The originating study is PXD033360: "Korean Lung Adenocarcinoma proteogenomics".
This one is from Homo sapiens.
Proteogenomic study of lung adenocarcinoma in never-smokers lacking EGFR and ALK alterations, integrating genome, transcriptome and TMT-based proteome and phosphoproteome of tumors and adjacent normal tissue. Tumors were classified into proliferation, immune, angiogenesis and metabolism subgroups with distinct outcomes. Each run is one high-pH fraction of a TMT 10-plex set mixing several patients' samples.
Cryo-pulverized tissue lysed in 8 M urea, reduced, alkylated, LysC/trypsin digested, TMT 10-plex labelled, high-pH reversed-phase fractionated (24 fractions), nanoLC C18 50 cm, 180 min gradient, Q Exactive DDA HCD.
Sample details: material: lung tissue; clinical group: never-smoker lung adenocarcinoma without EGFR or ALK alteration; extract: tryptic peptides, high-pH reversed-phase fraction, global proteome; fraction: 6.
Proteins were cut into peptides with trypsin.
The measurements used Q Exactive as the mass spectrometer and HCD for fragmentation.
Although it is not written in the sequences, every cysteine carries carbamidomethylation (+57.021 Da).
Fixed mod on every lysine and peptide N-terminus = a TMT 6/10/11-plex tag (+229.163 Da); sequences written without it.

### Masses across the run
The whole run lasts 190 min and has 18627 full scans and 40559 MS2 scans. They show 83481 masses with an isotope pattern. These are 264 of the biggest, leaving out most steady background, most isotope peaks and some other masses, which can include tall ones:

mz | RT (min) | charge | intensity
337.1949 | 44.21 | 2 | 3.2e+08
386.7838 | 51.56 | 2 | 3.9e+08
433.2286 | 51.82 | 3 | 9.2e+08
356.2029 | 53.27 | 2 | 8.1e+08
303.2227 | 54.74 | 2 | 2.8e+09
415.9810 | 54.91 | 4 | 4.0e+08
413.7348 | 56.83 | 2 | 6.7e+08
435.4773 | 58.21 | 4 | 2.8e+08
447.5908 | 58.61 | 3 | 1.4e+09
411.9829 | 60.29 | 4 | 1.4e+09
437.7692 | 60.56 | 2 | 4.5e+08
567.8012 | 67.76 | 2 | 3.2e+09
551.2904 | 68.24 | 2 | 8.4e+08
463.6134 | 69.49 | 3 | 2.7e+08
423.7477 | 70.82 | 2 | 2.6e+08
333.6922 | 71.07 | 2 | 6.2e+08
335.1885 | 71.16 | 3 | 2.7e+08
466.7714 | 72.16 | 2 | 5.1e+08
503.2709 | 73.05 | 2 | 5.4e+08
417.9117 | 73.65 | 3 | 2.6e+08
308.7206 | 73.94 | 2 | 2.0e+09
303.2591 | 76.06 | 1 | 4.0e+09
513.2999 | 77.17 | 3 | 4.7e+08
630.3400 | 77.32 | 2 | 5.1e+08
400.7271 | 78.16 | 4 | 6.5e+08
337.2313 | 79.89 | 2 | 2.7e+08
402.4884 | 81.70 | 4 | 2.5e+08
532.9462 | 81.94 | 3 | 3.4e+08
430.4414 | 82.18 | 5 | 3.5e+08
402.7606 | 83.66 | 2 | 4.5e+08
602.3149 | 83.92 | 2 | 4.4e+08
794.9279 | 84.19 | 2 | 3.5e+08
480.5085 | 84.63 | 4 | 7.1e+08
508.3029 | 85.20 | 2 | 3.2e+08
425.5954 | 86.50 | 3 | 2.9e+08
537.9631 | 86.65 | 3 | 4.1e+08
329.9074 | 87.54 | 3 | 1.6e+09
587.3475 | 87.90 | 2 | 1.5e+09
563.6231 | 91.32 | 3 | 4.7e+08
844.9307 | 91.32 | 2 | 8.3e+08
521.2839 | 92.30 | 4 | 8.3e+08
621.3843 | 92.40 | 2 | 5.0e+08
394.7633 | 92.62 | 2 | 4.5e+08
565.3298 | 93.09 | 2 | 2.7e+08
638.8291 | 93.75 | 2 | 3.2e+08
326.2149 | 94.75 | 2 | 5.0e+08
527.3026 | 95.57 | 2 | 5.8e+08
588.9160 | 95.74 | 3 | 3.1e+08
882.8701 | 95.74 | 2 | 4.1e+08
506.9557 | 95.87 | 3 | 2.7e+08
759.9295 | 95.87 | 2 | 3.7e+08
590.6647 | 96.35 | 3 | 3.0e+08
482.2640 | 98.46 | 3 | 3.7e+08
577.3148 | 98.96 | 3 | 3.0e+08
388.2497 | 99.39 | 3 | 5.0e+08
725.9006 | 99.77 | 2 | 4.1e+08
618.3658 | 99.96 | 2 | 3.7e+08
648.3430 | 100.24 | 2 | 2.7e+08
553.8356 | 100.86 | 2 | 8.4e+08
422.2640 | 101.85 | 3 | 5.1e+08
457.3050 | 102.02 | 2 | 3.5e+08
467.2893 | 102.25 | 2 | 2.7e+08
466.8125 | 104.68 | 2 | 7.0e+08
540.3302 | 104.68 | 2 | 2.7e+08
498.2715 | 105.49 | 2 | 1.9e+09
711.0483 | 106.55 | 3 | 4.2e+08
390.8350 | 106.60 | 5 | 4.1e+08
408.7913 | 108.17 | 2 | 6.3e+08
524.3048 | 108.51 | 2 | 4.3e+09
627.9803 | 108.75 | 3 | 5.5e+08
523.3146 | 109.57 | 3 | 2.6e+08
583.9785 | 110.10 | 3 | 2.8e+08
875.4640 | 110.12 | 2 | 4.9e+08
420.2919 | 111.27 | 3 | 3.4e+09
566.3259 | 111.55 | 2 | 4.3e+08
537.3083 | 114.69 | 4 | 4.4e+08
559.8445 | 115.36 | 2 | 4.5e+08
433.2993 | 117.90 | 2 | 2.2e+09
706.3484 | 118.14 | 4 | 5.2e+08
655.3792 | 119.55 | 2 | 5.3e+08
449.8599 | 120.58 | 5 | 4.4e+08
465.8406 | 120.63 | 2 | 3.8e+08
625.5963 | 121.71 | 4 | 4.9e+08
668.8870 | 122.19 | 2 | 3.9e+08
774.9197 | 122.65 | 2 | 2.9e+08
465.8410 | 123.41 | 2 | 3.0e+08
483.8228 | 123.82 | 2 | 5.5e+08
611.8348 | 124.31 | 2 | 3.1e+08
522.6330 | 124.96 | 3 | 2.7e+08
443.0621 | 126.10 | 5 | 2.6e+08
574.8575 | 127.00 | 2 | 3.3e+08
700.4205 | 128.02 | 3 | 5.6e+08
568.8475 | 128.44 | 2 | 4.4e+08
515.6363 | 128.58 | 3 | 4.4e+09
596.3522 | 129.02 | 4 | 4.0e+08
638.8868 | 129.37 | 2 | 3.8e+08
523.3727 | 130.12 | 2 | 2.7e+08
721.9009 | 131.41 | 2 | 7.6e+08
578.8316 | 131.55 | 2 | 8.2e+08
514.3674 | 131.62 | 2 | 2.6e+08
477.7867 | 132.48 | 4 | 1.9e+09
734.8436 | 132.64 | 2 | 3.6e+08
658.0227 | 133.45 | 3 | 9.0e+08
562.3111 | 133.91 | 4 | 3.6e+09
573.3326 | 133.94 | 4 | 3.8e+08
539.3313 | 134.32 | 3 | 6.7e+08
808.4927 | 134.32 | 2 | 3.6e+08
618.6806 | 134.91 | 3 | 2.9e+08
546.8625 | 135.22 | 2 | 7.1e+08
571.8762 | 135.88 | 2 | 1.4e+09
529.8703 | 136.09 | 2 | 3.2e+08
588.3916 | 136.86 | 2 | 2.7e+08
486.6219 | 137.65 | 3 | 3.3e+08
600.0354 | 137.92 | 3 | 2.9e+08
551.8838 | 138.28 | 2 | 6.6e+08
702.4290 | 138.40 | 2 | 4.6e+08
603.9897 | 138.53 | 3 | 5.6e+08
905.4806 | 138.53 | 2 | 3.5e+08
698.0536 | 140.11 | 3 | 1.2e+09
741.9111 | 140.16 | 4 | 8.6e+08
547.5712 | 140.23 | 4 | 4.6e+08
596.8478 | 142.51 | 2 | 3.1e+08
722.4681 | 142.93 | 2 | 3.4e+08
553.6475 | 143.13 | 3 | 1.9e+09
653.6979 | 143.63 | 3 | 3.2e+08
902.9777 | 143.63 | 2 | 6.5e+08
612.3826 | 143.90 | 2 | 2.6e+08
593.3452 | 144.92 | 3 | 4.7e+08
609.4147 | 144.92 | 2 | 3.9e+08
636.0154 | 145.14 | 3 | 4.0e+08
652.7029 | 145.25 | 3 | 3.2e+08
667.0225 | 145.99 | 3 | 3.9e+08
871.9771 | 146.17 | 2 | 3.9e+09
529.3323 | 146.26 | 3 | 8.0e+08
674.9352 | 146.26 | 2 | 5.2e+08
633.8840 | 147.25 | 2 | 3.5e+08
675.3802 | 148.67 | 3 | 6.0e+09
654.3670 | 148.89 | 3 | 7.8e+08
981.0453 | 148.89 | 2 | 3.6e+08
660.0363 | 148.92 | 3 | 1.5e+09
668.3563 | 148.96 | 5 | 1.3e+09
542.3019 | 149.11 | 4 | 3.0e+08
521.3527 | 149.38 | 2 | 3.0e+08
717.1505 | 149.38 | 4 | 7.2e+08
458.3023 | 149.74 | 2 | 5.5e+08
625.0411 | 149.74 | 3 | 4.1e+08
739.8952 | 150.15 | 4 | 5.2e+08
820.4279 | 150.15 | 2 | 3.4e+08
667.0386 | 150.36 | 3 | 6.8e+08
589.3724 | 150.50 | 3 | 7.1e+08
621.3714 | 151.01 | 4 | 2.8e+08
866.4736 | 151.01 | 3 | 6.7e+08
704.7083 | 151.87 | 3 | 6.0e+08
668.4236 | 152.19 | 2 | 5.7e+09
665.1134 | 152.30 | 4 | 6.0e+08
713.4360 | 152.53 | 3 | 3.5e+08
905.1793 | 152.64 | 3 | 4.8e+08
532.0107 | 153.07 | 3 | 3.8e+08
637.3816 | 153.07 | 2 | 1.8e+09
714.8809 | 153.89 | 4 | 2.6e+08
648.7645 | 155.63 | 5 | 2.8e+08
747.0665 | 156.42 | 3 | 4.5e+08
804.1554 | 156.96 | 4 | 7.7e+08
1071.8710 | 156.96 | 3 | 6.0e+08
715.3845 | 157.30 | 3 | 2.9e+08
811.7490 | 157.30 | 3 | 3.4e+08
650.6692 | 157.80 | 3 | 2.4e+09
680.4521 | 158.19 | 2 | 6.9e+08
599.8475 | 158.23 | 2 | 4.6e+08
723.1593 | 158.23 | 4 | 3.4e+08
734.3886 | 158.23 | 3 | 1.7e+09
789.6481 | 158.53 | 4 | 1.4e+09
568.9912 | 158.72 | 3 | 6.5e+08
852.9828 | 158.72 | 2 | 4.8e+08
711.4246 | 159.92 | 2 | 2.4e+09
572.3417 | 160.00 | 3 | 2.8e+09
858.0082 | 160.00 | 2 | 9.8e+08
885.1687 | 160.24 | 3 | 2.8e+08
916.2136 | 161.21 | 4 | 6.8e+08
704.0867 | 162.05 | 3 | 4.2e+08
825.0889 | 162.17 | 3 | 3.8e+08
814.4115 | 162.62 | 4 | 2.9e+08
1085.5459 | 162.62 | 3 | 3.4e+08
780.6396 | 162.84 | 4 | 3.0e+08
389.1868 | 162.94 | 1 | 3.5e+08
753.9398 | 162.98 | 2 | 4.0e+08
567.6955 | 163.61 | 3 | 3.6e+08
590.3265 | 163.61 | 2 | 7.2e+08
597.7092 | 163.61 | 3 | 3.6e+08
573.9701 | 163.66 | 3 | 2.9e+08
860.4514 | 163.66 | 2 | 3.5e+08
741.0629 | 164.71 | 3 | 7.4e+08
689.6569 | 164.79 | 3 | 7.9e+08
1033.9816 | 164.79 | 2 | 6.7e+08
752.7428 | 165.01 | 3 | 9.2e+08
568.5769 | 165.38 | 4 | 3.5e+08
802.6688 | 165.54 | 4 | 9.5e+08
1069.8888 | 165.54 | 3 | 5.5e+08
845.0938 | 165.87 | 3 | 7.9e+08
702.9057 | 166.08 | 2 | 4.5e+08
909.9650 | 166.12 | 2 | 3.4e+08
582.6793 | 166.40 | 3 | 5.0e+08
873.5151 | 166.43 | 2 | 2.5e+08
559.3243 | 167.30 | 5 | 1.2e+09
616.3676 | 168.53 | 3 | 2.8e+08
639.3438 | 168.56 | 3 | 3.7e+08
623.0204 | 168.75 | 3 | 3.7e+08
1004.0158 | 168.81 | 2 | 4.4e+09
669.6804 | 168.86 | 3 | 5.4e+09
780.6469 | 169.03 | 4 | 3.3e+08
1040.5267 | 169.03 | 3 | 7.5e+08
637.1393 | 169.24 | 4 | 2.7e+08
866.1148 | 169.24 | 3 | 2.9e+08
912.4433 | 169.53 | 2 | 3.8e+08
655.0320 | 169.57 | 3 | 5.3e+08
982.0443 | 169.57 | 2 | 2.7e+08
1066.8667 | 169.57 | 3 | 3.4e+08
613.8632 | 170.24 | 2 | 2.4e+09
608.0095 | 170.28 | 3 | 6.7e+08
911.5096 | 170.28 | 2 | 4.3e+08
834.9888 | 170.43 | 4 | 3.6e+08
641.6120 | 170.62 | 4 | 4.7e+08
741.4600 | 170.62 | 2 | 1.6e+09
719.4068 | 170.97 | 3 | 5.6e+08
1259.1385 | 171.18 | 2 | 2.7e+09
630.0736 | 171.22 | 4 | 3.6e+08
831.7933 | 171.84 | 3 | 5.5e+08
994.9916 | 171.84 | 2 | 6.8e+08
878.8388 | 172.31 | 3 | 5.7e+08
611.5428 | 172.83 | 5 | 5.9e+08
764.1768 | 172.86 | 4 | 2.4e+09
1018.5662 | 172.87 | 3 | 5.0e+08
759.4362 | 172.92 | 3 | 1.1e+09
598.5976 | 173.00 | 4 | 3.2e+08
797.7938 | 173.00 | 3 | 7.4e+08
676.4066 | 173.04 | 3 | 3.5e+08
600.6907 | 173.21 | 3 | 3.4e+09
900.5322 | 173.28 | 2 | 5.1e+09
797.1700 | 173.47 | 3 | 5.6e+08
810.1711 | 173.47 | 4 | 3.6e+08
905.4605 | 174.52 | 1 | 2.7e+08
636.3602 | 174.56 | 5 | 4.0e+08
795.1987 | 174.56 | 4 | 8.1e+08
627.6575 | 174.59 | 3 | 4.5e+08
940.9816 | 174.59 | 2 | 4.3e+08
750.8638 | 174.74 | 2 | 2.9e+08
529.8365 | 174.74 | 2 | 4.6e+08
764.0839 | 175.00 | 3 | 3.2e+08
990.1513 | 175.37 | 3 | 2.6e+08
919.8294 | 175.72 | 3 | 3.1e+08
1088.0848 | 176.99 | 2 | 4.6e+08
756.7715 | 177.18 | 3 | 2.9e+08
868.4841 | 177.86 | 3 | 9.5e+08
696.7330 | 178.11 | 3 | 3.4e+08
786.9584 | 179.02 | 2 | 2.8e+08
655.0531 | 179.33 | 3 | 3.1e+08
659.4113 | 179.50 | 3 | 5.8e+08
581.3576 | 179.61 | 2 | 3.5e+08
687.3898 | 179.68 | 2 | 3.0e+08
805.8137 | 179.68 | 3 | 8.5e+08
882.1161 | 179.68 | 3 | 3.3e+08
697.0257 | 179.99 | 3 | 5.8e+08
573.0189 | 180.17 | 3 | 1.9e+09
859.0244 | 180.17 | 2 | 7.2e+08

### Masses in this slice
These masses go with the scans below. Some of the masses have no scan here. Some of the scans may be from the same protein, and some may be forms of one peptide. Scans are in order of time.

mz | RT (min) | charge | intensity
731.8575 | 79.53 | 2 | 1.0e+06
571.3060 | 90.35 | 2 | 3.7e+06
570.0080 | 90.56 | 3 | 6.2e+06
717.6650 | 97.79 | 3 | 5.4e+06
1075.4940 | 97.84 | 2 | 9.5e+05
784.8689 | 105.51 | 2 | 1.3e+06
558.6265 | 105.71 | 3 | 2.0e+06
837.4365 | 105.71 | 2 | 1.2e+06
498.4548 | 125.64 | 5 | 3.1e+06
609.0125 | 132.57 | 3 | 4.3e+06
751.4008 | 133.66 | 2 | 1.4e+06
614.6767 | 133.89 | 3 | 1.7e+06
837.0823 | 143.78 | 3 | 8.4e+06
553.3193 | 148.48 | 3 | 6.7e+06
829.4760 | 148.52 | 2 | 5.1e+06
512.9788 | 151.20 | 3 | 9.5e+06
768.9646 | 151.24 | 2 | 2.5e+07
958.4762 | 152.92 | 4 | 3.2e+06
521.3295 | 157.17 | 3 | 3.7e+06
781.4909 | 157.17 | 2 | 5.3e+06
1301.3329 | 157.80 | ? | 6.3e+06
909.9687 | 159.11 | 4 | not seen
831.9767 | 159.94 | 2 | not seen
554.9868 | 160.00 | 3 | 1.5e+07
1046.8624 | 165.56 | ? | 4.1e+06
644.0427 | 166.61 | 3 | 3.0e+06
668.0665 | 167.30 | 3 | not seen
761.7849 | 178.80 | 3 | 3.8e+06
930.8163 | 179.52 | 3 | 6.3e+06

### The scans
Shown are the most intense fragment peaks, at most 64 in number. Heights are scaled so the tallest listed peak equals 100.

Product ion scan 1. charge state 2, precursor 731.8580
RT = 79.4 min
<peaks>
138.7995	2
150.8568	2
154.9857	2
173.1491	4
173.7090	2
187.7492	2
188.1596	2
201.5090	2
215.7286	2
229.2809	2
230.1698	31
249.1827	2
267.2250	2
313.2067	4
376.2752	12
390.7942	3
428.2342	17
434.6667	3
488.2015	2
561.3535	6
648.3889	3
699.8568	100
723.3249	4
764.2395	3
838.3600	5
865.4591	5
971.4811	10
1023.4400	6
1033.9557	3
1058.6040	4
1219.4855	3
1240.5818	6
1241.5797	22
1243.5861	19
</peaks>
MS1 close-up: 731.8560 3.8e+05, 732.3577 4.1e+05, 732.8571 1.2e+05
Peak assignments:
376.2752 → y1 +K
561.3535 → y3 +GQ
648.3889 → y4 +S
971.4811 → y6 +CY
428.2342 → b2-CH4SO
838.3600 → b5-CH4SO
1023.4400 → b7-CH4SO
699.8568 → precursor-CH4SO++
230.1698 → whole tag
Potential peptides:
* M[Oxidation]DCYSGQK - 90%

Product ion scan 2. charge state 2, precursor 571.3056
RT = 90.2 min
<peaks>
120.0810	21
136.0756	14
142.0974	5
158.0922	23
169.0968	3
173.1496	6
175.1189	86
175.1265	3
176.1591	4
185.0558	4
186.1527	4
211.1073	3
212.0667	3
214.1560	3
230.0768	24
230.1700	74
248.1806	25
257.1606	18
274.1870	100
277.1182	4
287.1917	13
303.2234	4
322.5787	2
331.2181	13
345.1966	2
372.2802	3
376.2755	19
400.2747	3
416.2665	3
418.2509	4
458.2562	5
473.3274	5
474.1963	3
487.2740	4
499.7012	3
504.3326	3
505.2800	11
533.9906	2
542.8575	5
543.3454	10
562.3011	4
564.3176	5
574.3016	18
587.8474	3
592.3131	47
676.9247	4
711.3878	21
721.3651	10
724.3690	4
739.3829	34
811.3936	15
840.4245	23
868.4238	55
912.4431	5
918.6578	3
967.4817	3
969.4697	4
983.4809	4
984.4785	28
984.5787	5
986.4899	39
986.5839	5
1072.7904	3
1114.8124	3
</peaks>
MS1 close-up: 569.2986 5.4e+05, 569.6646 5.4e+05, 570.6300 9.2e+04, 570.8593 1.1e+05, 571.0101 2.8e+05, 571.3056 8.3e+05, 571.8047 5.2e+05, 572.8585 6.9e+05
Peak assignments:
175.1189 → y1 +R
274.1870 → y2 +V
724.3690 → y6
811.3936 → y7 +S
331.2181 → b1 +T
418.2509 → b2 +S
505.2800 → b3 +S
592.3131 → b4 +S
739.3829 → b5 +F
868.4238 → b6 +E
967.4817 → b7 +V
158.0922 → y1-NH3
257.1606 → y2-NH3
487.2740 → b3-H2O
574.3016 → b4-H2O
721.3651 → b5-H2O
303.2234 → a1
564.3176 → a4
711.3878 → a5
840.4245 → a6
562.3011 → precursor-H2O++
277.1182 → internal FE
120.0810 → immonium F
230.1700 → whole tag
Potential peptides:
* TSSSFEVR - 99%

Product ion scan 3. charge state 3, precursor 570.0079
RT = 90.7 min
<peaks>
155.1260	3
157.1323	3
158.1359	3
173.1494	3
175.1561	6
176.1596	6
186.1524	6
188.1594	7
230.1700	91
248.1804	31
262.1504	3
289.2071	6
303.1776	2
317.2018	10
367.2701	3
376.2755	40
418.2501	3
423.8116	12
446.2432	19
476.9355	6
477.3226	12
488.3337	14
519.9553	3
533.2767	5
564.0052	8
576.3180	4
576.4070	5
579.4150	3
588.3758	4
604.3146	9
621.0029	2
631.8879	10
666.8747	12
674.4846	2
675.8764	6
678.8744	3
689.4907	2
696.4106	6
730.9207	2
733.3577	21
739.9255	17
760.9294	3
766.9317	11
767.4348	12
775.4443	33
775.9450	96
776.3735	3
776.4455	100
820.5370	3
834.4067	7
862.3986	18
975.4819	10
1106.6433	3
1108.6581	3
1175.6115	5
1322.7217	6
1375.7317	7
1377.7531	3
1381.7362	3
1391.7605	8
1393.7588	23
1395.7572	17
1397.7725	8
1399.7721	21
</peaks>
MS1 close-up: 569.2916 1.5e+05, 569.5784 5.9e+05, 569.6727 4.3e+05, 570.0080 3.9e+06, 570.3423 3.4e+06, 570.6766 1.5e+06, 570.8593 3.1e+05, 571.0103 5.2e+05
Peak assignments:
376.2755 → y1 +K
367.2701 → y2++ +K
423.8116 → y3++ +L
488.3337 → y4++ +E
588.3758 → y6++ +AE
631.8879 → y7++ +S
696.4106 → y8++ +E
317.2018 → b1 +S
446.2432 → b2 +E
533.2767 → b3 +S
604.3146 → b4 +A
733.3577 → b5 +E
862.3986 → b6 +E
975.4819 → b7 +L
666.8747 → b8++ +K
289.2071 → a1
418.2501 → a2
576.3180 → a4
834.4067 → a6
564.0052 → precursor-H2O+++
230.1700 → whole tag
Potential peptides:
* SESAEELKK - 99%

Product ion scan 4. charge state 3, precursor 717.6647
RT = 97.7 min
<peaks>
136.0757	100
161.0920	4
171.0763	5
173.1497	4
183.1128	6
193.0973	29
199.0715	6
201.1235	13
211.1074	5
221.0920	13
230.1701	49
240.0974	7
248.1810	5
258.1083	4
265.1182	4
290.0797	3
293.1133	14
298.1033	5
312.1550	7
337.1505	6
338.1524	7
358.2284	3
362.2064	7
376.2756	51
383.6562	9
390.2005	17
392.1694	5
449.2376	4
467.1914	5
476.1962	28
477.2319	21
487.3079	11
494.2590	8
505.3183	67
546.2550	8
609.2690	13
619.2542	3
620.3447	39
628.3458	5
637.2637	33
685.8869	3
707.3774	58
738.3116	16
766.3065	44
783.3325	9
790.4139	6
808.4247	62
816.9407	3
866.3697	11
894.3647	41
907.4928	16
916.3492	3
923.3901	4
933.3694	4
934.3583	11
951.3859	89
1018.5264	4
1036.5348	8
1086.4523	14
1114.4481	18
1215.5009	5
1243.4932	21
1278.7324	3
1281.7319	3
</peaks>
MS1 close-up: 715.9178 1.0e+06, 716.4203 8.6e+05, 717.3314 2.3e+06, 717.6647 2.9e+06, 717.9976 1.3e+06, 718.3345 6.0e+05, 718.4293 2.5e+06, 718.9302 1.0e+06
Peak assignments:
376.2756 → y1 +K
505.3183 → y2 +E
620.3447 → y3 +D
707.3774 → y4 +S
808.4247 → y5 +T
907.4928 → y6 +V
1036.5348 → y7 +E
390.2005 → b1 +C
477.2319 → b2 +S
637.2637 → b3 +C
766.3065 → b4 +E
894.3647 → b5 +Q
951.3859 → b6 +G
1114.4481 → b7 +Y
1243.4932 → b8 +E
487.3079 → y2-H2O
790.4139 → y5-H2O
1018.5264 → y7-H2O
619.2542 → b3-H2O
933.3694 → b6-H2O
934.3583 → b6-NH3
362.2064 → a1
449.2376 → a2
609.2690 → a3
738.3116 → a4
866.3697 → a5
923.3901 → a6
1086.4523 → a7
1215.5009 → a8
183.1128 → internal VT-H2O
193.0973 → internal GY-CO
201.1235 → internal VT
221.0920 → internal GY
240.0974 → internal EQ-H2O
258.1083 → internal EQ
265.1182 → internal YE-CO
290.0797 → internal CE
293.1133 → internal YE
136.0757 → immonium Y
230.1701 → whole tag
Potential peptides:
* CSCEQGYEVTSDEK via the M+1 peak - 99%

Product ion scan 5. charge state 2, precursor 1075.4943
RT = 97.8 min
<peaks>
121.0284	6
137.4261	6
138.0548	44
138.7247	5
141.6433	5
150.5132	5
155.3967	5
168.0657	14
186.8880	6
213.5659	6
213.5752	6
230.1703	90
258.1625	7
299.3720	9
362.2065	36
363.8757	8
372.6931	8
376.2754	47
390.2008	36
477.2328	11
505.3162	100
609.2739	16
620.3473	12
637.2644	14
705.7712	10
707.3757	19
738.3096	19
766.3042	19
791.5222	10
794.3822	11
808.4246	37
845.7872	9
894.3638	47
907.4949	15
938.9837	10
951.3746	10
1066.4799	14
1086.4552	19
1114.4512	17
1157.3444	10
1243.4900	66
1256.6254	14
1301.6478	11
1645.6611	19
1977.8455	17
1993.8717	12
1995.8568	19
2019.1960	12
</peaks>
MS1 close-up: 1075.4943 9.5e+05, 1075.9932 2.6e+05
Peak assignments:
376.2754 → y1 +K
505.3162 → y2 +E
620.3473 → y3 +D
707.3757 → y4 +S
808.4246 → y5 +T
907.4949 → y6 +V
1256.6254 → y9 +GYE
390.2008 → b1 +C
477.2328 → b2 +S
637.2644 → b3 +C
766.3042 → b4 +E
894.3638 → b5 +Q
951.3746 → b6 +G
1114.4512 → b7 +Y
1243.4900 → b8 +E
1645.6611 → b12
362.2065 → a1
609.2739 → a3
738.3096 → a4
1086.4552 → a7
1066.4799 → precursor-H2O++
230.1703 → whole tag
Potential peptides:
* CSCEQGYEVTSDEK - 99%

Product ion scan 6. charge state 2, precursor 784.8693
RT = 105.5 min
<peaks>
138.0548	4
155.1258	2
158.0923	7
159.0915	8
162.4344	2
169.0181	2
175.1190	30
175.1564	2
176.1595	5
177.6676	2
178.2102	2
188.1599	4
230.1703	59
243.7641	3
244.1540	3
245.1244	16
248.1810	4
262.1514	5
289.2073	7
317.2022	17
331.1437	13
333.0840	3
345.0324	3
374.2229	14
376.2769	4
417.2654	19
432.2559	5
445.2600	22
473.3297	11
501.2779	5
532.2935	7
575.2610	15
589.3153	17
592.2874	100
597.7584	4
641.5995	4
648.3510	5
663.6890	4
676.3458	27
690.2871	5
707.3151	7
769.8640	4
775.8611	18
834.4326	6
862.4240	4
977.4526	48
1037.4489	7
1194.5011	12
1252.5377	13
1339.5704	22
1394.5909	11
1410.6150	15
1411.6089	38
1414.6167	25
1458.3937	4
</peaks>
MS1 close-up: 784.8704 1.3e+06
Peak assignments:
175.1190 → y1 +R
262.1514 → y2 +S
432.2559 → y4 +GL
592.2874 → y5 +C
707.3151 → y6 +D
1037.4489 → y9 +GSW
1252.5377 → y12 +GAS
317.2022 → b1 +S
374.2229 → b2 +G
445.2600 → b3 +A
532.2935 → b4 +S
589.3153 → b5 +G
676.3458 → b6 +S
862.4240 → b7 +W
977.4526 → b8 +D
1194.5011 → b10 +CG
158.0923 → y1-NH3
245.1244 → y2-NH3
575.2610 → y5-NH3
690.2871 → y6-NH3
289.2073 → a1
417.2654 → a3
648.3510 → a6
834.4326 → a7
775.8611 → precursor-H2O++
331.1437 → internal CGL
333.0840 → internal DCG
159.0915 → immonium W
230.1703 → whole tag
Potential peptides:
* SGASGSWDCGLSR - 99%

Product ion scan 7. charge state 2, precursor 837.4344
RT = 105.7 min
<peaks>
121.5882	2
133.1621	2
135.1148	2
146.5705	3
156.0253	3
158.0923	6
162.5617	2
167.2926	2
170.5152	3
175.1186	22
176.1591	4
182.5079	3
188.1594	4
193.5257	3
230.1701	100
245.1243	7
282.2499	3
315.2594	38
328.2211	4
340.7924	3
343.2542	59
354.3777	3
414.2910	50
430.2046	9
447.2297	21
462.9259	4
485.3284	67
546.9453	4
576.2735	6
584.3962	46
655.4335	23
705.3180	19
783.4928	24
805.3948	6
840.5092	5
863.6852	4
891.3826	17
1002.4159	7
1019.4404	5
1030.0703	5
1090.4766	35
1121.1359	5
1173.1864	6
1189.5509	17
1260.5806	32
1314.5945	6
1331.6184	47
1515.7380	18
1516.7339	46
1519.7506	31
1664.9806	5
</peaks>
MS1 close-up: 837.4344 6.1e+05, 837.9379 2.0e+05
Peak assignments:
175.1186 → y1 +R
447.2297 → y4 +NAS
576.2735 → y5 +E
705.3180 → y6 +E
891.3826 → y8 +GE
1019.4404 → y9 +Q
1090.4766 → y10 +A
1189.5509 → y11 +V
1260.5806 → y12 +A
1331.6184 → y13 +A
343.2542 → b1 +L
414.2910 → b2 +A
485.3284 → b3 +A
584.3962 → b4 +V
655.4335 → b5 +A
783.4928 → b6 +Q
840.5092 → b7 +G
158.0923 → y1-NH3
245.1243 → y2-NH3
430.2046 → y4-NH3
1002.4159 → y9-NH3
1314.5945 → y13-NH3
315.2594 → a1
230.1701 → whole tag
Potential peptides:
* LAAVAQGEEENASR - 99%

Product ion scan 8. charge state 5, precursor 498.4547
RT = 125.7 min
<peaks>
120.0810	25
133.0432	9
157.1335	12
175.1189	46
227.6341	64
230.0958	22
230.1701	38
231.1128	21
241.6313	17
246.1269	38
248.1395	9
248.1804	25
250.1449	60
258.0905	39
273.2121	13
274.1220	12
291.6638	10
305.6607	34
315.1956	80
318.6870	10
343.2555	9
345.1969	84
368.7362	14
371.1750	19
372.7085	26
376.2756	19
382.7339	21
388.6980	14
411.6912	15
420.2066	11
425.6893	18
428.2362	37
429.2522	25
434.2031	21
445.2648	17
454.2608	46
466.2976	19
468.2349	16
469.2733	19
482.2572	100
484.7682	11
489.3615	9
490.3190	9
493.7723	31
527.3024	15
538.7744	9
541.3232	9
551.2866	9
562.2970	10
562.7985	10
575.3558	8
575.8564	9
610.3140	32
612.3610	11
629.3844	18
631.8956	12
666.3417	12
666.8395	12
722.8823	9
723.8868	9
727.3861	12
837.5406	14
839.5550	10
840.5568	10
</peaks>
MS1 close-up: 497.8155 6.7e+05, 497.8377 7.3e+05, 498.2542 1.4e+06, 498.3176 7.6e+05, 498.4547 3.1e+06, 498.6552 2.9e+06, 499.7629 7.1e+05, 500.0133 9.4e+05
Peak assignments:
175.1189 → y1 +R
445.2648 → y4 +GGR
629.3844 → y6 +AI
315.1956 → y6++
372.7085 → y7++ +D
429.2522 → y8++ +I
493.7723 → y9++ +E
551.2866 → y10++ +D
345.1969 → b1 +D
482.2572 → b2 +H
241.6313 → b2++
610.3140 → b3 +Q
305.6607 → b3++
434.2031 → b5++ +PC
428.2362 → y4-NH3
541.3232 → y5-NH3
612.3610 → y6-NH3
727.3861 → y7-NH3
484.7682 → y9-H2O++
425.6893 → b5-NH3++
538.7744 → b7-NH3++
454.2608 → a2
230.0958 → internal PC-CO
246.1269 → internal CI-CO
258.0905 → internal PC
274.1220 → internal CI
371.1750 → internal PCI
120.0810 → immonium F
133.0432 → immonium C(cam)
230.1701 → whole tag
Potential peptides:
* DHQPCIIFM[Oxidation]DEIDAIGGRR - 90%

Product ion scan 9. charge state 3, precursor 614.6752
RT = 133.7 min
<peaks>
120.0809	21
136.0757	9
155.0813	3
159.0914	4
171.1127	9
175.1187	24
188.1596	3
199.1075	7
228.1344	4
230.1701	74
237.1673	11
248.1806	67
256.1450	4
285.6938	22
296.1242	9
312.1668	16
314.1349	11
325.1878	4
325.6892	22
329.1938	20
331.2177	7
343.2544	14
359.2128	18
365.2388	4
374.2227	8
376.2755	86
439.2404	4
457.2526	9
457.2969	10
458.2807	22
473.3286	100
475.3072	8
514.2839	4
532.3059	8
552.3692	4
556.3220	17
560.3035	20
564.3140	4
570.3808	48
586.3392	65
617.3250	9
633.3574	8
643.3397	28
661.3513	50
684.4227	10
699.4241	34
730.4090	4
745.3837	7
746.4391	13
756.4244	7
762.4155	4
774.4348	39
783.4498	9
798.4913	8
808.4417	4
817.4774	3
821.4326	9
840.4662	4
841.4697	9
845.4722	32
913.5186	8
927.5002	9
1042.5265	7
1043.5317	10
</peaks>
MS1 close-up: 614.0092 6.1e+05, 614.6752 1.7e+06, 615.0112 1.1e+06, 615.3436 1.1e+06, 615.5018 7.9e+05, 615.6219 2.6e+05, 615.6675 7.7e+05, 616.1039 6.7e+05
Peak assignments:
376.2755 → y1 +K
473.3286 → y2 +P
237.1673 → y2++
570.3808 → y3 +P
285.6938 → y3++
684.4227 → y4 +N
374.2227 → b2 +GS
560.3035 → b3 +W
661.3513 → b4 +T
774.4348 → b5 +L
845.4722 → b6 +A
552.3692 → y3-H2O
643.3397 → b4-H2O
756.4244 → b5-H2O
532.3059 → a3
633.3574 → a4
746.4391 → a5
817.4774 → a6
171.1127 → internal PT-CO
199.1075 → internal PT
296.1242 → internal PTD-H2O
314.1349 → internal PTD
159.0914 → immonium W
230.1701 → whole tag
Potential peptides:
* GSWTLAPTDNPPK - 99%

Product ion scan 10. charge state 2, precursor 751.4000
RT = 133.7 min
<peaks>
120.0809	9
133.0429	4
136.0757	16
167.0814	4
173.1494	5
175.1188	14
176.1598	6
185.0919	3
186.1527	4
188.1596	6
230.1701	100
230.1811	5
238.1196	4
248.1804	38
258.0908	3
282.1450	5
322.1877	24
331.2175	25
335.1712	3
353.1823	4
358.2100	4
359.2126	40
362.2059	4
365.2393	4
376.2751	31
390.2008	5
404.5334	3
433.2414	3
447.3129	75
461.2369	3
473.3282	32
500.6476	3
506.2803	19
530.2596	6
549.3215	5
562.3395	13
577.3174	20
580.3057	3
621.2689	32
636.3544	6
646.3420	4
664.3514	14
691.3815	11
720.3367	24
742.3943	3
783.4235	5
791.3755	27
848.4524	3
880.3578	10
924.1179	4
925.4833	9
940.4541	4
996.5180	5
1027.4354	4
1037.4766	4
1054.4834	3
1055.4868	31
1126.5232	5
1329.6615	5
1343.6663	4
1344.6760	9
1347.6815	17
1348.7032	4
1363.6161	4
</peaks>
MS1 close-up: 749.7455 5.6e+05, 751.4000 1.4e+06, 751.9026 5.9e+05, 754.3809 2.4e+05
Peak assignments:
376.2751 → y1 +K
447.3129 → y2 +A
562.3395 → y3 +D
691.3815 → y4 +E
925.4833 → y6 +SF
996.5180 → y7 +A
359.2126 → b1 +E
506.2803 → b2 +F
577.3174 → b3 +A
664.3514 → b4 +S
940.4541 → b6 +FE
1055.4868 → b7 +D
1126.5232 → b8 +A
646.3420 → b4-H2O
1037.4766 → b7-H2O
331.2175 → a1
549.3215 → a3
636.3544 → a4
742.3943 → precursor-H2O++
120.0809 → immonium F
230.1701 → whole tag
Potential peptides:
* EFASFEDAK - 99%

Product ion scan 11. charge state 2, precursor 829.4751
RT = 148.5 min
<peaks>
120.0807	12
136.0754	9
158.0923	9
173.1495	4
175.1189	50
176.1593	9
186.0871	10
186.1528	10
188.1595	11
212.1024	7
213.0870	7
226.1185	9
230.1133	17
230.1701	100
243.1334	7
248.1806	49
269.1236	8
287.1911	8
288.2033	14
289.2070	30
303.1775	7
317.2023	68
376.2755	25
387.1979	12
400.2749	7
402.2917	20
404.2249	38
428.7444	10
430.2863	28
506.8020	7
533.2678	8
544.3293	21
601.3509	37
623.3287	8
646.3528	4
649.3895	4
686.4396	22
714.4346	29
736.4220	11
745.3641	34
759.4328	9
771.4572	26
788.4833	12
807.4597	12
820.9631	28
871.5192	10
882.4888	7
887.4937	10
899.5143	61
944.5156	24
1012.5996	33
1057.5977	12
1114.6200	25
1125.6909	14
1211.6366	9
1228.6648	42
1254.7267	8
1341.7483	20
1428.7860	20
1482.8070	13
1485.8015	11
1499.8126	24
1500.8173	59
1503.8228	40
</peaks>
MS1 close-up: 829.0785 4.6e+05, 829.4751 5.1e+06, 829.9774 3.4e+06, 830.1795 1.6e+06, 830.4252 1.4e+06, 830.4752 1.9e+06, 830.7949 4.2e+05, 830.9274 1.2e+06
Peak assignments:
175.1189 → y1 +R
303.1775 → y2 +Q
404.2249 → y3 +T
533.2678 → y4 +E
646.3528 → y5 +L
759.4328 → y6 +I
887.4937 → y7 +Q
944.5156 → y8 +G
1057.5977 → y9 +L
1114.6200 → y10 +G
1228.6648 → y11 +N
1341.7483 → y12 +I
317.2023 → b1 +S
430.2863 → b2 +I
544.3293 → b3 +N
601.3509 → b4 +G
714.4346 → b5 +L
771.4572 → b6 +G
899.5143 → b7 +Q
1012.5996 → b8 +I
1125.6909 → b9 +L
1254.7267 → b10 +E
158.0923 → y1-NH3
387.1979 → y3-NH3
1211.6366 → y11-NH3
882.4888 → b7-NH3
289.2070 → a1
402.2917 → a2
686.4396 → a5
871.5192 → a7
820.9631 → precursor-NH3++
186.0871 → internal GQ
212.1024 → internal TQ-H2O
230.1133 → internal TQ
243.1334 → internal LE
230.1701 → whole tag
Potential peptides:
* SINGLGQILETQR - 99%

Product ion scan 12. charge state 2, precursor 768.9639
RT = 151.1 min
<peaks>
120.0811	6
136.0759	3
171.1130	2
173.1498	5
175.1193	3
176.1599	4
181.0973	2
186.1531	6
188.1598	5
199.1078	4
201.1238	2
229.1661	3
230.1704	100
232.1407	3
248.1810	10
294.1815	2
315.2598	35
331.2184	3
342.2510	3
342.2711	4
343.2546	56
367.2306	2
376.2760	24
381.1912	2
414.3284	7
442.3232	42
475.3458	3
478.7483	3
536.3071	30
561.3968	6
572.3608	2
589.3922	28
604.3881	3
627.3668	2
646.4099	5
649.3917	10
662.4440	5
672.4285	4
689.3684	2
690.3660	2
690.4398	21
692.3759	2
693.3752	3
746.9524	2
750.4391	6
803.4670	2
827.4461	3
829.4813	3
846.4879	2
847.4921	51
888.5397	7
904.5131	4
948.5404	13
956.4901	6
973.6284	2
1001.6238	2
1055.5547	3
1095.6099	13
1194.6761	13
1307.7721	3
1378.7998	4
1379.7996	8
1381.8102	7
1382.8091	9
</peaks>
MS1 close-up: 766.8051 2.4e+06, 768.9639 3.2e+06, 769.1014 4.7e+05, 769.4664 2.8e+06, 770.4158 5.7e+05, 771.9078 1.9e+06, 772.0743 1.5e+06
Peak assignments:
376.2760 → y1 +K
536.3071 → y2 +C
649.3917 → y3 +I
750.4391 → y4 +T
847.4921 → y5 +P
948.5404 → y6 +T
1095.6099 → y7 +F
1194.6761 → y8 +V
343.2546 → b1 +I
442.3232 → b2 +V
589.3922 → b3 +F
690.4398 → b4 +T
888.5397 → b6 +PT
1001.6238 → b7 +I
829.4813 → y5-H2O
672.4285 → b4-H2O
315.2598 → a1
414.3284 → a2
561.3968 → a3
662.4440 → a4
973.6284 → a7
171.1130 → internal TP-CO
181.0973 → internal TP-H2O
199.1078 → internal TP
120.0811 → immonium F
230.1704 → whole tag
Potential peptides:
* IVFTPTICK - 99%

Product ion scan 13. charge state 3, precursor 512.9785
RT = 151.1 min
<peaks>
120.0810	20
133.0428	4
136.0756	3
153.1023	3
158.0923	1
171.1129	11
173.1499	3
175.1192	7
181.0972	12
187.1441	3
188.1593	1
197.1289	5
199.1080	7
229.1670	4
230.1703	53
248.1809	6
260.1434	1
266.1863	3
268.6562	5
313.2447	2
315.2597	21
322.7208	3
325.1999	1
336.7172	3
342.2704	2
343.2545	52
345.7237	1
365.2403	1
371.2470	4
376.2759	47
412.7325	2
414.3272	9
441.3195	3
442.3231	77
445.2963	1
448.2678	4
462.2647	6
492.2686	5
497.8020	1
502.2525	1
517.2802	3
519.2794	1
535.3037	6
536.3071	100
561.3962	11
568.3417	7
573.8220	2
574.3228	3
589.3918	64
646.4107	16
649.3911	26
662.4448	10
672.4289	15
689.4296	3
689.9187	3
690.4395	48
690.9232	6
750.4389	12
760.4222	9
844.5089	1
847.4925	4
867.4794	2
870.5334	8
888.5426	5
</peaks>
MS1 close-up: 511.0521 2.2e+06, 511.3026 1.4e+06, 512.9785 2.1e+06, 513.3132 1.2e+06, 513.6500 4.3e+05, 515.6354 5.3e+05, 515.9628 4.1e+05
Same neutral mass as scan 12, in a different charge state and at about the same time. Shared peaks include that scan's b3, b4, b6, y1, y2, y3, y4 and y5.
Peak assignments:
376.2759 → y1 +K
536.3071 → y2 +C
268.6562 → y2++
649.3911 → y3 +I
325.1999 → y3++
750.4389 → y4 +T
847.4925 → y5 +P
343.2545 → b1 +I
442.3231 → b2 +V
589.3918 → b3 +F
690.4395 → b4 +T
888.5426 → b6 +PT
519.2794 → y2-NH3
260.1434 → y2-NH3++
672.4289 → b4-H2O
870.5334 → b6-H2O
315.2597 → a1
414.3272 → a2
561.3962 → a3
662.4448 → a4
171.1129 → internal TP-CO
181.0972 → internal TP-H2O
199.1080 → internal TP
120.0810 → immonium F
133.0428 → immonium C(cam)
230.1703 → whole tag
Potential peptides:
* IVFTPTICK - 99%

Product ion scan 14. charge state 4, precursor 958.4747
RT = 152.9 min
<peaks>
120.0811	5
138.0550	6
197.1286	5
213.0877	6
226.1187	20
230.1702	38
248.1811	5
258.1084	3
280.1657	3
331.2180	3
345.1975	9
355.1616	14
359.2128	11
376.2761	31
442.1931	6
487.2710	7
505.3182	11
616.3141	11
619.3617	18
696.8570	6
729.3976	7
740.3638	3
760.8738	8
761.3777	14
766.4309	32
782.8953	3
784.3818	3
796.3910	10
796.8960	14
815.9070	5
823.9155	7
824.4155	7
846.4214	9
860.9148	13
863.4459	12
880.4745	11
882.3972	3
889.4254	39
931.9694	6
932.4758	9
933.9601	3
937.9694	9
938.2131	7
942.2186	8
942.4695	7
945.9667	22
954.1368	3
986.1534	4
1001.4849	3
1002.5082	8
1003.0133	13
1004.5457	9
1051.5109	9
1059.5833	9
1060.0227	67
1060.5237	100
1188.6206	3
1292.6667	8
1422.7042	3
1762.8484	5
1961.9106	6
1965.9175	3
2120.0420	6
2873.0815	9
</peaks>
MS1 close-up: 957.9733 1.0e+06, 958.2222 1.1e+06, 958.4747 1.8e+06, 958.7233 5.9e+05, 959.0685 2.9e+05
Peak assignments:
376.2761 → y1 +K
505.3182 → y2 +E
619.3617 → y3 +N
766.4309 → y4 +F
880.4745 → y5 +N
359.2128 → b1 +E
487.2710 → b2 +Q
616.3141 → b3 +E
729.3976 → b4 +I
760.8738 → b10++
796.3910 → b11++ +A
860.9148 → b12++ +E
889.4254 → b13++ +G
945.9667 → b14++ +I
1002.5082 → b15++ +L
1060.0227 → b16++ +D
863.4459 → y5-NH3
1292.6667 → y9-CH4SO
1051.5109 → b16-NH3++
331.2180 → a1
213.0877 → internal DP
226.1187 → internal PQ
258.1084 → internal QE
355.1616 → internal PQE
442.1931 → internal PQES
120.0811 → immonium F
230.1702 → whole tag
761.3777 → b10++ isotope
796.8960 → b11++ isotope
1003.0133 → b15++ isotope
1060.5237 → b16++ isotope
Potential peptides:
* EQEIFERTEEAEGILDPQESEM[Oxidation]LNFNEK via the M+2 peak - 80%
* EQEIFERTEEAEGILDP[Oxidation]QESEMLNFNEK via the M+2 peak - 15%
The fragments leave the site open.

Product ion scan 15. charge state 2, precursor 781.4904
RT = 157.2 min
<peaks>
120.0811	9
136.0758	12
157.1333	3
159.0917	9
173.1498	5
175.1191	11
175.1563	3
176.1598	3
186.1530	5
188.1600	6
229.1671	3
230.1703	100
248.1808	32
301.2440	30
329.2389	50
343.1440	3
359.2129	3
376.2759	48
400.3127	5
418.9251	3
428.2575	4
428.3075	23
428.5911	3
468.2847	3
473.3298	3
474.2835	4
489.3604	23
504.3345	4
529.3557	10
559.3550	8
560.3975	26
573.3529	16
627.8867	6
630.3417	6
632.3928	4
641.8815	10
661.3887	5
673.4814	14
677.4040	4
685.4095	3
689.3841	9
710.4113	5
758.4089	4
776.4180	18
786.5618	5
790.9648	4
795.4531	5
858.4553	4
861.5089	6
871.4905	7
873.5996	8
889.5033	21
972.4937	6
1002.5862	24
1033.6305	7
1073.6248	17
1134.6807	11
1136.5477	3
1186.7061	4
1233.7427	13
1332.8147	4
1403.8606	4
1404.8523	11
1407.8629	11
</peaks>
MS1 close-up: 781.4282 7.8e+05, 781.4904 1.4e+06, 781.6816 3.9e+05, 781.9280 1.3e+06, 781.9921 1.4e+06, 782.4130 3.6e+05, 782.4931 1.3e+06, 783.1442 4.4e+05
Peak assignments:
376.2759 → y1 +K
489.3604 → y2 +L
560.3975 → y3 +A
673.4814 → y4 +L
786.5618 → y5 +L
873.5996 → y6 +S
1033.6305 → y7 +C
1134.6807 → y8 +T
1233.7427 → y9 +V
329.2389 → b1 +V
428.3075 → b2 +V
529.3557 → b3 +T
689.3841 → b4 +C
776.4180 → b5 +S
889.5033 → b6 +L
1002.5862 → b7 +L
1073.6248 → b8 +A
1186.7061 → b9 +L
758.4089 → b5-H2O
871.4905 → b6-H2O
301.2440 → a1
400.3127 → a2
661.3887 → a4
861.5089 → a6
230.1703 → whole tag
Potential peptides:
* VVTCSLLALK - 99%

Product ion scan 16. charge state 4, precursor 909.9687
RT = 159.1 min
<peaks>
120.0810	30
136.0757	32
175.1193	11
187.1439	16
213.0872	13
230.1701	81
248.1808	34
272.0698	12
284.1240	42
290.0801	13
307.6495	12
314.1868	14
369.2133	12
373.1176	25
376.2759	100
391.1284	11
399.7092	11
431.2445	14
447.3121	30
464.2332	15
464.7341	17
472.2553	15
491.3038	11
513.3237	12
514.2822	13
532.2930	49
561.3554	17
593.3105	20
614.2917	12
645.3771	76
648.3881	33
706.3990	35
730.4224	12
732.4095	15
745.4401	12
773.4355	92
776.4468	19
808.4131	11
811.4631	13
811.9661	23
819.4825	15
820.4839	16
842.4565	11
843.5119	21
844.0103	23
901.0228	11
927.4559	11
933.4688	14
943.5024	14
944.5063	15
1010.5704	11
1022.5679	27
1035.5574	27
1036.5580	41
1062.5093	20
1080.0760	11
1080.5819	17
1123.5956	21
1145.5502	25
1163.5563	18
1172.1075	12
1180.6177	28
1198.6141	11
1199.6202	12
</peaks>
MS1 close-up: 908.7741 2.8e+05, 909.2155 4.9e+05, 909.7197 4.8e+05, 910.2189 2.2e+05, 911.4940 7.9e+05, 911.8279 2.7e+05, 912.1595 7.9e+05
Peak assignments:
376.2759 → y1 +K
447.3121 → y2 +A
561.3554 → y3 +N
648.3881 → y4 +S
776.4468 → y5 +Q
730.4224 → y11++
843.5119 → y13++ +LL
901.0228 → y14++ +D
1022.5679 → y16++ +NE
1080.0760 → y17++ +D
1123.5956 → y18++ +S
1180.6177 → y19++ +N
431.2445 → b2 +NS
532.2930 → b3 +T
645.3771 → b4 +L
773.4355 → b5 +Q
933.4688 → b6 +C
1062.5093 → b7 +E
1163.5563 → b8 +T
1172.1075 → y19-NH3++
514.2822 → b3-H2O
1145.5502 → b8-H2O
745.4401 → a5
272.0698 → internal CE-H2O
290.0801 → internal CE
373.1176 → internal CET-H2O
391.1284 → internal CET
230.1701 → whole tag
844.0103 → y13++ isotope
1080.5819 → y17++ isotope
Potential peptides:
* NSTLQCETINSDNEDLLARIETLQSNAK via the M+1 peak - 95%

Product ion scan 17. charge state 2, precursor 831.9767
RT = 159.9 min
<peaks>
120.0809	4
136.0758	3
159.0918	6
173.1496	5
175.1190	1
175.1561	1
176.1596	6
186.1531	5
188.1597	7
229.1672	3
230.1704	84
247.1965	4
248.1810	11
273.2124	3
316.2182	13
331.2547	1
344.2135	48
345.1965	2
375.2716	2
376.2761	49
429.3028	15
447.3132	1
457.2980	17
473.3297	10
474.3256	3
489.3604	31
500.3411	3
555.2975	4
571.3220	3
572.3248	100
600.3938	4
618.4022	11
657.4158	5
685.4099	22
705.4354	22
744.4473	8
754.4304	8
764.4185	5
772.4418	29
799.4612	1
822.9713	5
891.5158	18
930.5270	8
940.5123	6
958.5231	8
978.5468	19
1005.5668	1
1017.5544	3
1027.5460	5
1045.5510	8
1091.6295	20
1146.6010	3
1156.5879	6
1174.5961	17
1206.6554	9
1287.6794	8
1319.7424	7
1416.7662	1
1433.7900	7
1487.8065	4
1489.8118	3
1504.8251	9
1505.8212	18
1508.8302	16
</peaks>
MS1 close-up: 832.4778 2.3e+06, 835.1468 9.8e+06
Peak assignments:
376.2761 → y1 +K
489.3604 → y2 +L
618.4022 → y3 +E
705.4354 → y4 +S
891.5158 → y5 +W
978.5468 → y6 +S
1091.6295 → y7 +L
1206.6554 → y8 +D
1319.7424 → y9 +L
344.2135 → b1 +N
457.2980 → b2 +L
572.3248 → b3 +D
685.4099 → b4 +L
772.4418 → b5 +S
958.5231 → b6 +W
1045.5510 → b7 +S
1174.5961 → b8 +E
1287.6794 → b9 +L
600.3938 → y3-H2O
555.2975 → b3-NH3
754.4304 → b5-H2O
940.5123 → b6-H2O
1027.5460 → b7-H2O
1156.5879 → b8-H2O
316.2182 → a1
429.3028 → a2
657.4158 → a4
744.4473 → a5
930.5270 → a6
1017.5544 → a7
1146.6010 → a8
822.9713 → precursor-H2O++
159.0918 → immonium W
230.1704 → whole tag
Potential peptides:
* NLDLSWSELK - 99%

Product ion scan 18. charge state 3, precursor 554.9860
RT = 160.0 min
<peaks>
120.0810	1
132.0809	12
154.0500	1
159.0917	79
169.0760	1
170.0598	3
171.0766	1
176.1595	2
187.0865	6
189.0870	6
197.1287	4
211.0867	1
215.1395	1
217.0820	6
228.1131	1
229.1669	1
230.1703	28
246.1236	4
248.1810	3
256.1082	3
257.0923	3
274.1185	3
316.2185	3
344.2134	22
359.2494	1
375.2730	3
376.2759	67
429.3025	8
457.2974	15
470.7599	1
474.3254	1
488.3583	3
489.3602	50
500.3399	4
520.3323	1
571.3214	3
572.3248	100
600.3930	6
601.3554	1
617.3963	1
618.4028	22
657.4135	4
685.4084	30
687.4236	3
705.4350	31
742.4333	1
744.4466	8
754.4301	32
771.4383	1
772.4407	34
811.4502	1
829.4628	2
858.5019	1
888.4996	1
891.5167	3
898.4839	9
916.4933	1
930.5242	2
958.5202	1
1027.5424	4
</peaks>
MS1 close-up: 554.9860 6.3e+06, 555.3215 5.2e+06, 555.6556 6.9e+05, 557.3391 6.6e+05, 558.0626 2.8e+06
Same neutral mass as scan 17, at another charge and at about the same time. Recurring here: scan 17's b4, b5, b6, y1, y2, y3, y4 and y5.
Peak assignments:
376.2759 → y1 +K
489.3602 → y2 +L
618.4028 → y3 +E
705.4350 → y4 +S
891.5167 → y5 +W
344.2134 → b1 +N
457.2974 → b2 +L
572.3248 → b3 +D
685.4084 → b4 +L
772.4407 → b5 +S
958.5202 → b6 +W
359.2494 → y1-NH3
600.3930 → y3-H2O
687.4236 → y4-H2O
754.4301 → b5-H2O
1027.5424 → b7-H2O
316.2185 → a1
429.3025 → a2
657.4135 → a4
744.4466 → a5
930.5242 → a6
189.0870 → internal SE-CO
217.0820 → internal SE
246.1236 → internal SW-CO
256.1082 → internal SW-H2O
274.1185 → internal SW
159.0917 → immonium W
230.1703 → whole tag
Potential peptides:
* NLDLSWSELK - 99%

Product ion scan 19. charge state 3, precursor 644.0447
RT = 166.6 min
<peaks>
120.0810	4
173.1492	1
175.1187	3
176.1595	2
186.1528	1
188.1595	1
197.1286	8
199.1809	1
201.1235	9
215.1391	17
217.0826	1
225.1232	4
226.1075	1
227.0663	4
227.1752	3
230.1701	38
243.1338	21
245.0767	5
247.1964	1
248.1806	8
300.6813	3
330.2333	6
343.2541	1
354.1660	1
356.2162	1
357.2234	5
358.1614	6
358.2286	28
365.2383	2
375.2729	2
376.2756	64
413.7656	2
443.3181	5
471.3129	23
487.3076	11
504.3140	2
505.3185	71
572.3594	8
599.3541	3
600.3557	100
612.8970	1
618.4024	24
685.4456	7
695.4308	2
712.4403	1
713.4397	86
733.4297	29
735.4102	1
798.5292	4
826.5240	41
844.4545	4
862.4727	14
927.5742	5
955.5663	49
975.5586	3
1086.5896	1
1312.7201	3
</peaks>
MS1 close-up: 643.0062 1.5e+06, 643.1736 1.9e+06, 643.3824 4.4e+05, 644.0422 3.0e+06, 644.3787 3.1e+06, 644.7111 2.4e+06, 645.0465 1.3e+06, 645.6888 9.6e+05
Peak assignments:
376.2756 → y1 +K
505.3185 → y2 +E
618.4024 → y3 +L
733.4297 → y4 +D
862.4727 → y5 +E
975.5586 → y6 +L
358.2286 → b1 +Q
471.3129 → b2 +I
600.3557 → b3 +E
713.4397 → b4 +I
826.5240 → b5 +L
955.5663 → b6 +E
1312.7201 → b9 +LED
487.3076 → y2-H2O
844.4545 → y5-H2O
1086.5896 → y7-H2O
695.4308 → b4-H2O
330.2333 → a1
443.3181 → a2
572.3594 → a3
685.4456 → a4
798.5292 → a5
927.5742 → a6
199.1809 → internal IL-CO
215.1391 → internal IE-CO
217.0826 → internal ED-CO
225.1232 → internal IE-H2O
227.0663 → internal ED-H2O
227.1752 → internal IL
243.1338 → internal IE
245.0767 → internal ED
356.2162 → internal IEI
358.1614 → internal LED
230.1701 → whole tag
Potential peptides:
* QIEILELEDLEK - 99%

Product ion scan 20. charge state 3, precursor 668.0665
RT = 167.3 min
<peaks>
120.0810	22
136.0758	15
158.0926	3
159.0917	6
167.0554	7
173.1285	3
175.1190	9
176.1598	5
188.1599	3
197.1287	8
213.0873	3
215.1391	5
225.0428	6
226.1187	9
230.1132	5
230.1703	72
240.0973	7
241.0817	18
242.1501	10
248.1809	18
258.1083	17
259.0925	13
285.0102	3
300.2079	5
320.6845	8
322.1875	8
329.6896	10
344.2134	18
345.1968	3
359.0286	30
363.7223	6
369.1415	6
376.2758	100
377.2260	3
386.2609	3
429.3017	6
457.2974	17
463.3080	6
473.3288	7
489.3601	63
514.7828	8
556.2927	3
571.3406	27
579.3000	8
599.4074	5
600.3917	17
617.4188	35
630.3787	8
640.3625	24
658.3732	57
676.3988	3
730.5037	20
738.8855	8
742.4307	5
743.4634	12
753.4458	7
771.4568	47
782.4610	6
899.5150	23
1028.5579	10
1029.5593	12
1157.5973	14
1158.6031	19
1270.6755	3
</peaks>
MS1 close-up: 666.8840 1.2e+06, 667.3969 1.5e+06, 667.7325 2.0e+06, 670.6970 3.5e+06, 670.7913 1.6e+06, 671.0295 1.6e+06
Peak assignments:
376.2758 → y1 +K
489.3601 → y2 +L
617.4188 → y3 +Q
730.5037 → y4 +L
344.2134 → b1 +N
457.2974 → b2 +I
571.3406 → b3 +N
658.3732 → b4 +S
771.4568 → b5 +L
899.5150 → b6 +Q
1028.5579 → b7 +E
1157.5973 → b8 +E
1270.6755 → b9 +L
599.4074 → y3-H2O
600.3917 → y3-NH3
640.3625 → b4-H2O
753.4458 → b5-H2O
429.3017 → a2
630.3787 → a4
743.4634 → a5
230.1132 → internal QE-CO
240.0973 → internal QE-H2O
241.0817 → internal EE-H2O
242.1501 → internal LQ
258.1083 → internal QE
259.0925 → internal EE
230.1703 → whole tag
1029.5593 → b7 isotope
1158.6031 → b8 isotope
Potential peptides:
* NINSLQEELLQLK via the M+2 peak - 99%

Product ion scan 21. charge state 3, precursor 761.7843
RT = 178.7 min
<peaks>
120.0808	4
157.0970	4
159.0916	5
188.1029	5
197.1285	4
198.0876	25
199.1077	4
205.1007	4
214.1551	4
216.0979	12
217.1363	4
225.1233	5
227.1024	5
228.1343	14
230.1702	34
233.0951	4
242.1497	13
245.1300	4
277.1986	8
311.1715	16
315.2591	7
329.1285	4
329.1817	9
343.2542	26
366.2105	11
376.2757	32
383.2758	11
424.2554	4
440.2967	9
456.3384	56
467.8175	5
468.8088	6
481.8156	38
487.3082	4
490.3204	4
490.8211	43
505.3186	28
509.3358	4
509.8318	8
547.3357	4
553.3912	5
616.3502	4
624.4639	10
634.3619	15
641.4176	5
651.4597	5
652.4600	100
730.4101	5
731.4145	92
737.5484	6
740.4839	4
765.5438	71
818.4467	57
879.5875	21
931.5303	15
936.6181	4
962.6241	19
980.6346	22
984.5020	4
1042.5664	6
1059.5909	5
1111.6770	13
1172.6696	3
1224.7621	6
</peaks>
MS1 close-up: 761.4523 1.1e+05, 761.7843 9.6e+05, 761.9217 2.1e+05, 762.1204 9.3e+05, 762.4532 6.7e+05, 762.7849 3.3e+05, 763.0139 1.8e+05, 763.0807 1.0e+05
Peak assignments:
376.2757 → y1 +K
505.3186 → y2 +E
634.3619 → y3 +E
731.4145 → y4 +P
366.2105 → y4++
818.4467 → y5 +S
931.5303 → y6 +L
1059.5909 → y7 +Q
1172.6696 → y8 +L
343.2542 → b1 +L
456.3384 → b2 +L
553.3912 → b3 +P
652.4600 → b4 +V
765.5438 → b5 +I
879.5875 → b6 +N
980.6346 → b7 +T
1111.6770 → b8 +M
1224.7621 → b9 +L
487.3082 → y2-H2O
616.3502 → y3-H2O
1042.5664 → y7-NH3
962.6241 → b7-H2O
315.2591 → a1
624.4639 → a4
737.5484 → a5
188.1029 → internal NT-CO
197.1285 → internal PV
198.0876 → internal NT-H2O
199.1077 → internal PE-CO
205.1007 → internal TM-CO
214.1551 → internal LQ-CO
216.0979 → internal NT
217.1363 → internal ML-CO
227.1024 → internal PE
228.1343 → internal IN
233.0951 → internal TM
242.1497 → internal LQ
245.1300 → internal ML
311.1715 → internal INT-H2O
329.1817 → internal INT
424.2554 → internal PVIN
230.1702 → whole tag
Potential peptides:
* LLPVINTMLQLSPEEK - 99%

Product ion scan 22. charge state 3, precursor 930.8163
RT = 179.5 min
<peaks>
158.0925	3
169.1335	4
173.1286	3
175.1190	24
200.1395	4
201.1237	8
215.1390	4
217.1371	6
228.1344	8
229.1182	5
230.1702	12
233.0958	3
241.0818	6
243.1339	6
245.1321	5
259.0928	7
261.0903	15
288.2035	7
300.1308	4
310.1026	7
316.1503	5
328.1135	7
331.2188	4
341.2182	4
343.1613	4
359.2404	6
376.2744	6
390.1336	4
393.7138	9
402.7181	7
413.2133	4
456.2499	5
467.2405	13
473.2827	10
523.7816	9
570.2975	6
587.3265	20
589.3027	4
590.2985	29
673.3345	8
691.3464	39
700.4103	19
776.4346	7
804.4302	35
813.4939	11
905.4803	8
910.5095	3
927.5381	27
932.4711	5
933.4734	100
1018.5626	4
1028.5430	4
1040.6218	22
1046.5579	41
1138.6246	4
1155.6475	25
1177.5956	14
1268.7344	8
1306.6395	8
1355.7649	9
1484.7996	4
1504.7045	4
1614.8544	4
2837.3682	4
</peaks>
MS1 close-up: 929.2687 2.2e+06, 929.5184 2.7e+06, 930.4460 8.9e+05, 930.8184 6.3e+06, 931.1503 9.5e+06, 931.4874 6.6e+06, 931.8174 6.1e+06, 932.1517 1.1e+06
Peak assignments:
175.1190 → y1 +R
288.2035 → y2 +I
359.2404 → y3 +A
473.2827 → y4 +N
587.3265 → y5 +N
700.4103 → y6 +L
813.4939 → y7 +L
927.5381 → y8 +N
1040.6218 → y9 +I
1155.6475 → y10 +D
1268.7344 → y11 +L
1355.7649 → y12 +S
1484.7996 → y13 +E
331.2188 → b1 +T
590.2985 → b4 +SGD
691.3464 → b5 +T
804.4302 → b6 +L
933.4734 → b7 +E
1046.5579 → b8 +L
1177.5956 → b9 +M
1306.6395 → b10 +E
158.0925 → y1-NH3
570.2975 → y5-NH3
910.5095 → y8-NH3
1138.6246 → y10-NH3
673.3345 → b5-H2O
1028.5430 → b8-H2O
1504.7045 → b12-H2O
776.4346 → a6
905.4803 → a7
1018.5626 → a8
173.1286 → internal SL-CO
200.1395 → internal IN-CO
201.1237 → internal SL
215.1390 → internal TL
217.1371 → internal LM-CO
228.1344 → internal IN
229.1182 → internal LD
233.0958 → internal ME-CO
241.0818 → internal EE-H2O
243.1339 → internal LE
245.1321 → internal LM
259.0928 → internal EE
261.0903 → internal ME
300.1308 → internal NNA
316.1503 → internal SLD
341.2182 → internal INL
343.1613 → internal DIN
390.1336 → internal MEE
413.2133 → internal LNNA
230.1702 → whole tag
Potential peptides:
* TSGDTLELMEESLDINLLNNAIR - 99%

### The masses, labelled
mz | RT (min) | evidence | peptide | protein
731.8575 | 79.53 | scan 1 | M[Oxidation]DCYSGQK | LTBP2
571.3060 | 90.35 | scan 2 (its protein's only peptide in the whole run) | TSSSFEVR | SHBG (rests on one peptide)
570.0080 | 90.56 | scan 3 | SESAEELKK | APOL2
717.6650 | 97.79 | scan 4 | CSCEQGYEVTSDEK via the M+1 peak | LTBP2
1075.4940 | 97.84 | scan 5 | CSCEQGYEVTSDEK | LTBP2
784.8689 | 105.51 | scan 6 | SGASGSWDCGLSR | DOK1
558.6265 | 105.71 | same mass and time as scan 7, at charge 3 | LAAVAQGEEENASR | GCC2
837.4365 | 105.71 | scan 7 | LAAVAQGEEENASR | GCC2
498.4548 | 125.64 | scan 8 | DHQPCIIFM[Oxidation]DEIDAIGGRR | PSMC6
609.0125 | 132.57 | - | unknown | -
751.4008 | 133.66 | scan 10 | EFASFEDAK | NCL
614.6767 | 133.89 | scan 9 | GSWTLAPTDNPPK | DOK1
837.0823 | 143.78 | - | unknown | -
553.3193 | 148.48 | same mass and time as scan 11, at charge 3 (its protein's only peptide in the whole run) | SINGLGQILETQR | ZNG1E (or a close relative) (rests on one peptide)
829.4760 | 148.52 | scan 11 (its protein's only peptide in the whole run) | SINGLGQILETQR | ZNG1E (or a close relative) (rests on one peptide)
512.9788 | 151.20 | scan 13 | IVFTPTICK | LTBP2
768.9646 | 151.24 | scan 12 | IVFTPTICK | LTBP2
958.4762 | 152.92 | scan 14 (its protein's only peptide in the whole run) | EQEIFERTEEAEGILDPQESEM[Oxidation]LNFNEK via the M+2 peak (site uncertain) | BSPRY (rests on one peptide)
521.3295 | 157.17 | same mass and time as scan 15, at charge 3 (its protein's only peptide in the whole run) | VVTCSLLALK | LTN1 (rests on one peptide)
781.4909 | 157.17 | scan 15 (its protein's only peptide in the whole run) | VVTCSLLALK | LTN1 (rests on one peptide)
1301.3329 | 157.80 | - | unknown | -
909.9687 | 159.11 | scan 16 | NSTLQCETINSDNEDLLARIETLQSNAK via the M+1 peak | GCC2
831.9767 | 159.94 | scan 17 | NLDLSWSELK | NUP160
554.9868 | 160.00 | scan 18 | NLDLSWSELK | NUP160
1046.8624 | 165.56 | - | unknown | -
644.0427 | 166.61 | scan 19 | QIEILELEDLEK | NUP160
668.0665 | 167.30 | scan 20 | NINSLQEELLQLK via the M+2 peak | GCC2
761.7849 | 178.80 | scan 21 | LLPVINTMLQLSPEEK | GCC2 (or a close relative)
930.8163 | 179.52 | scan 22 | TSGDTLELMEESLDINLLNNAIR | NUP160

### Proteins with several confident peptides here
- Scans 1, 4, 5, 12 and 13: 3 peptides of Latent-transforming growth factor beta-binding protein 2 (LTBP2, Q14767). These scans cover residues 353-361, 1034-1047 and 1411-1418 of its 1821 residues.
- Scans 6 and 9: 2 peptides of Docking protein 1 (DOK1, Q99704). These scans cover residues 122-134 and 455-467 of its 481 residues.
- Scans 7, 16, 20 and 21: 4 peptides of GRIP and coiled-coil domain-containing protein 2 (GCC2, Q8IWJ2). These scans cover residues 233-245, 1056-1083, 1638-1653 and 1656-1669 of its 1684 residues. 1 of the peptides could also come from a close relative.
- Scans 17, 18, 19 and 22: 3 peptides of Nuclear pore complex protein Nup160 (NUP160, Q12769). These scans cover residues 107-129, 486-495 and 1174-1185 of its 1436 residues.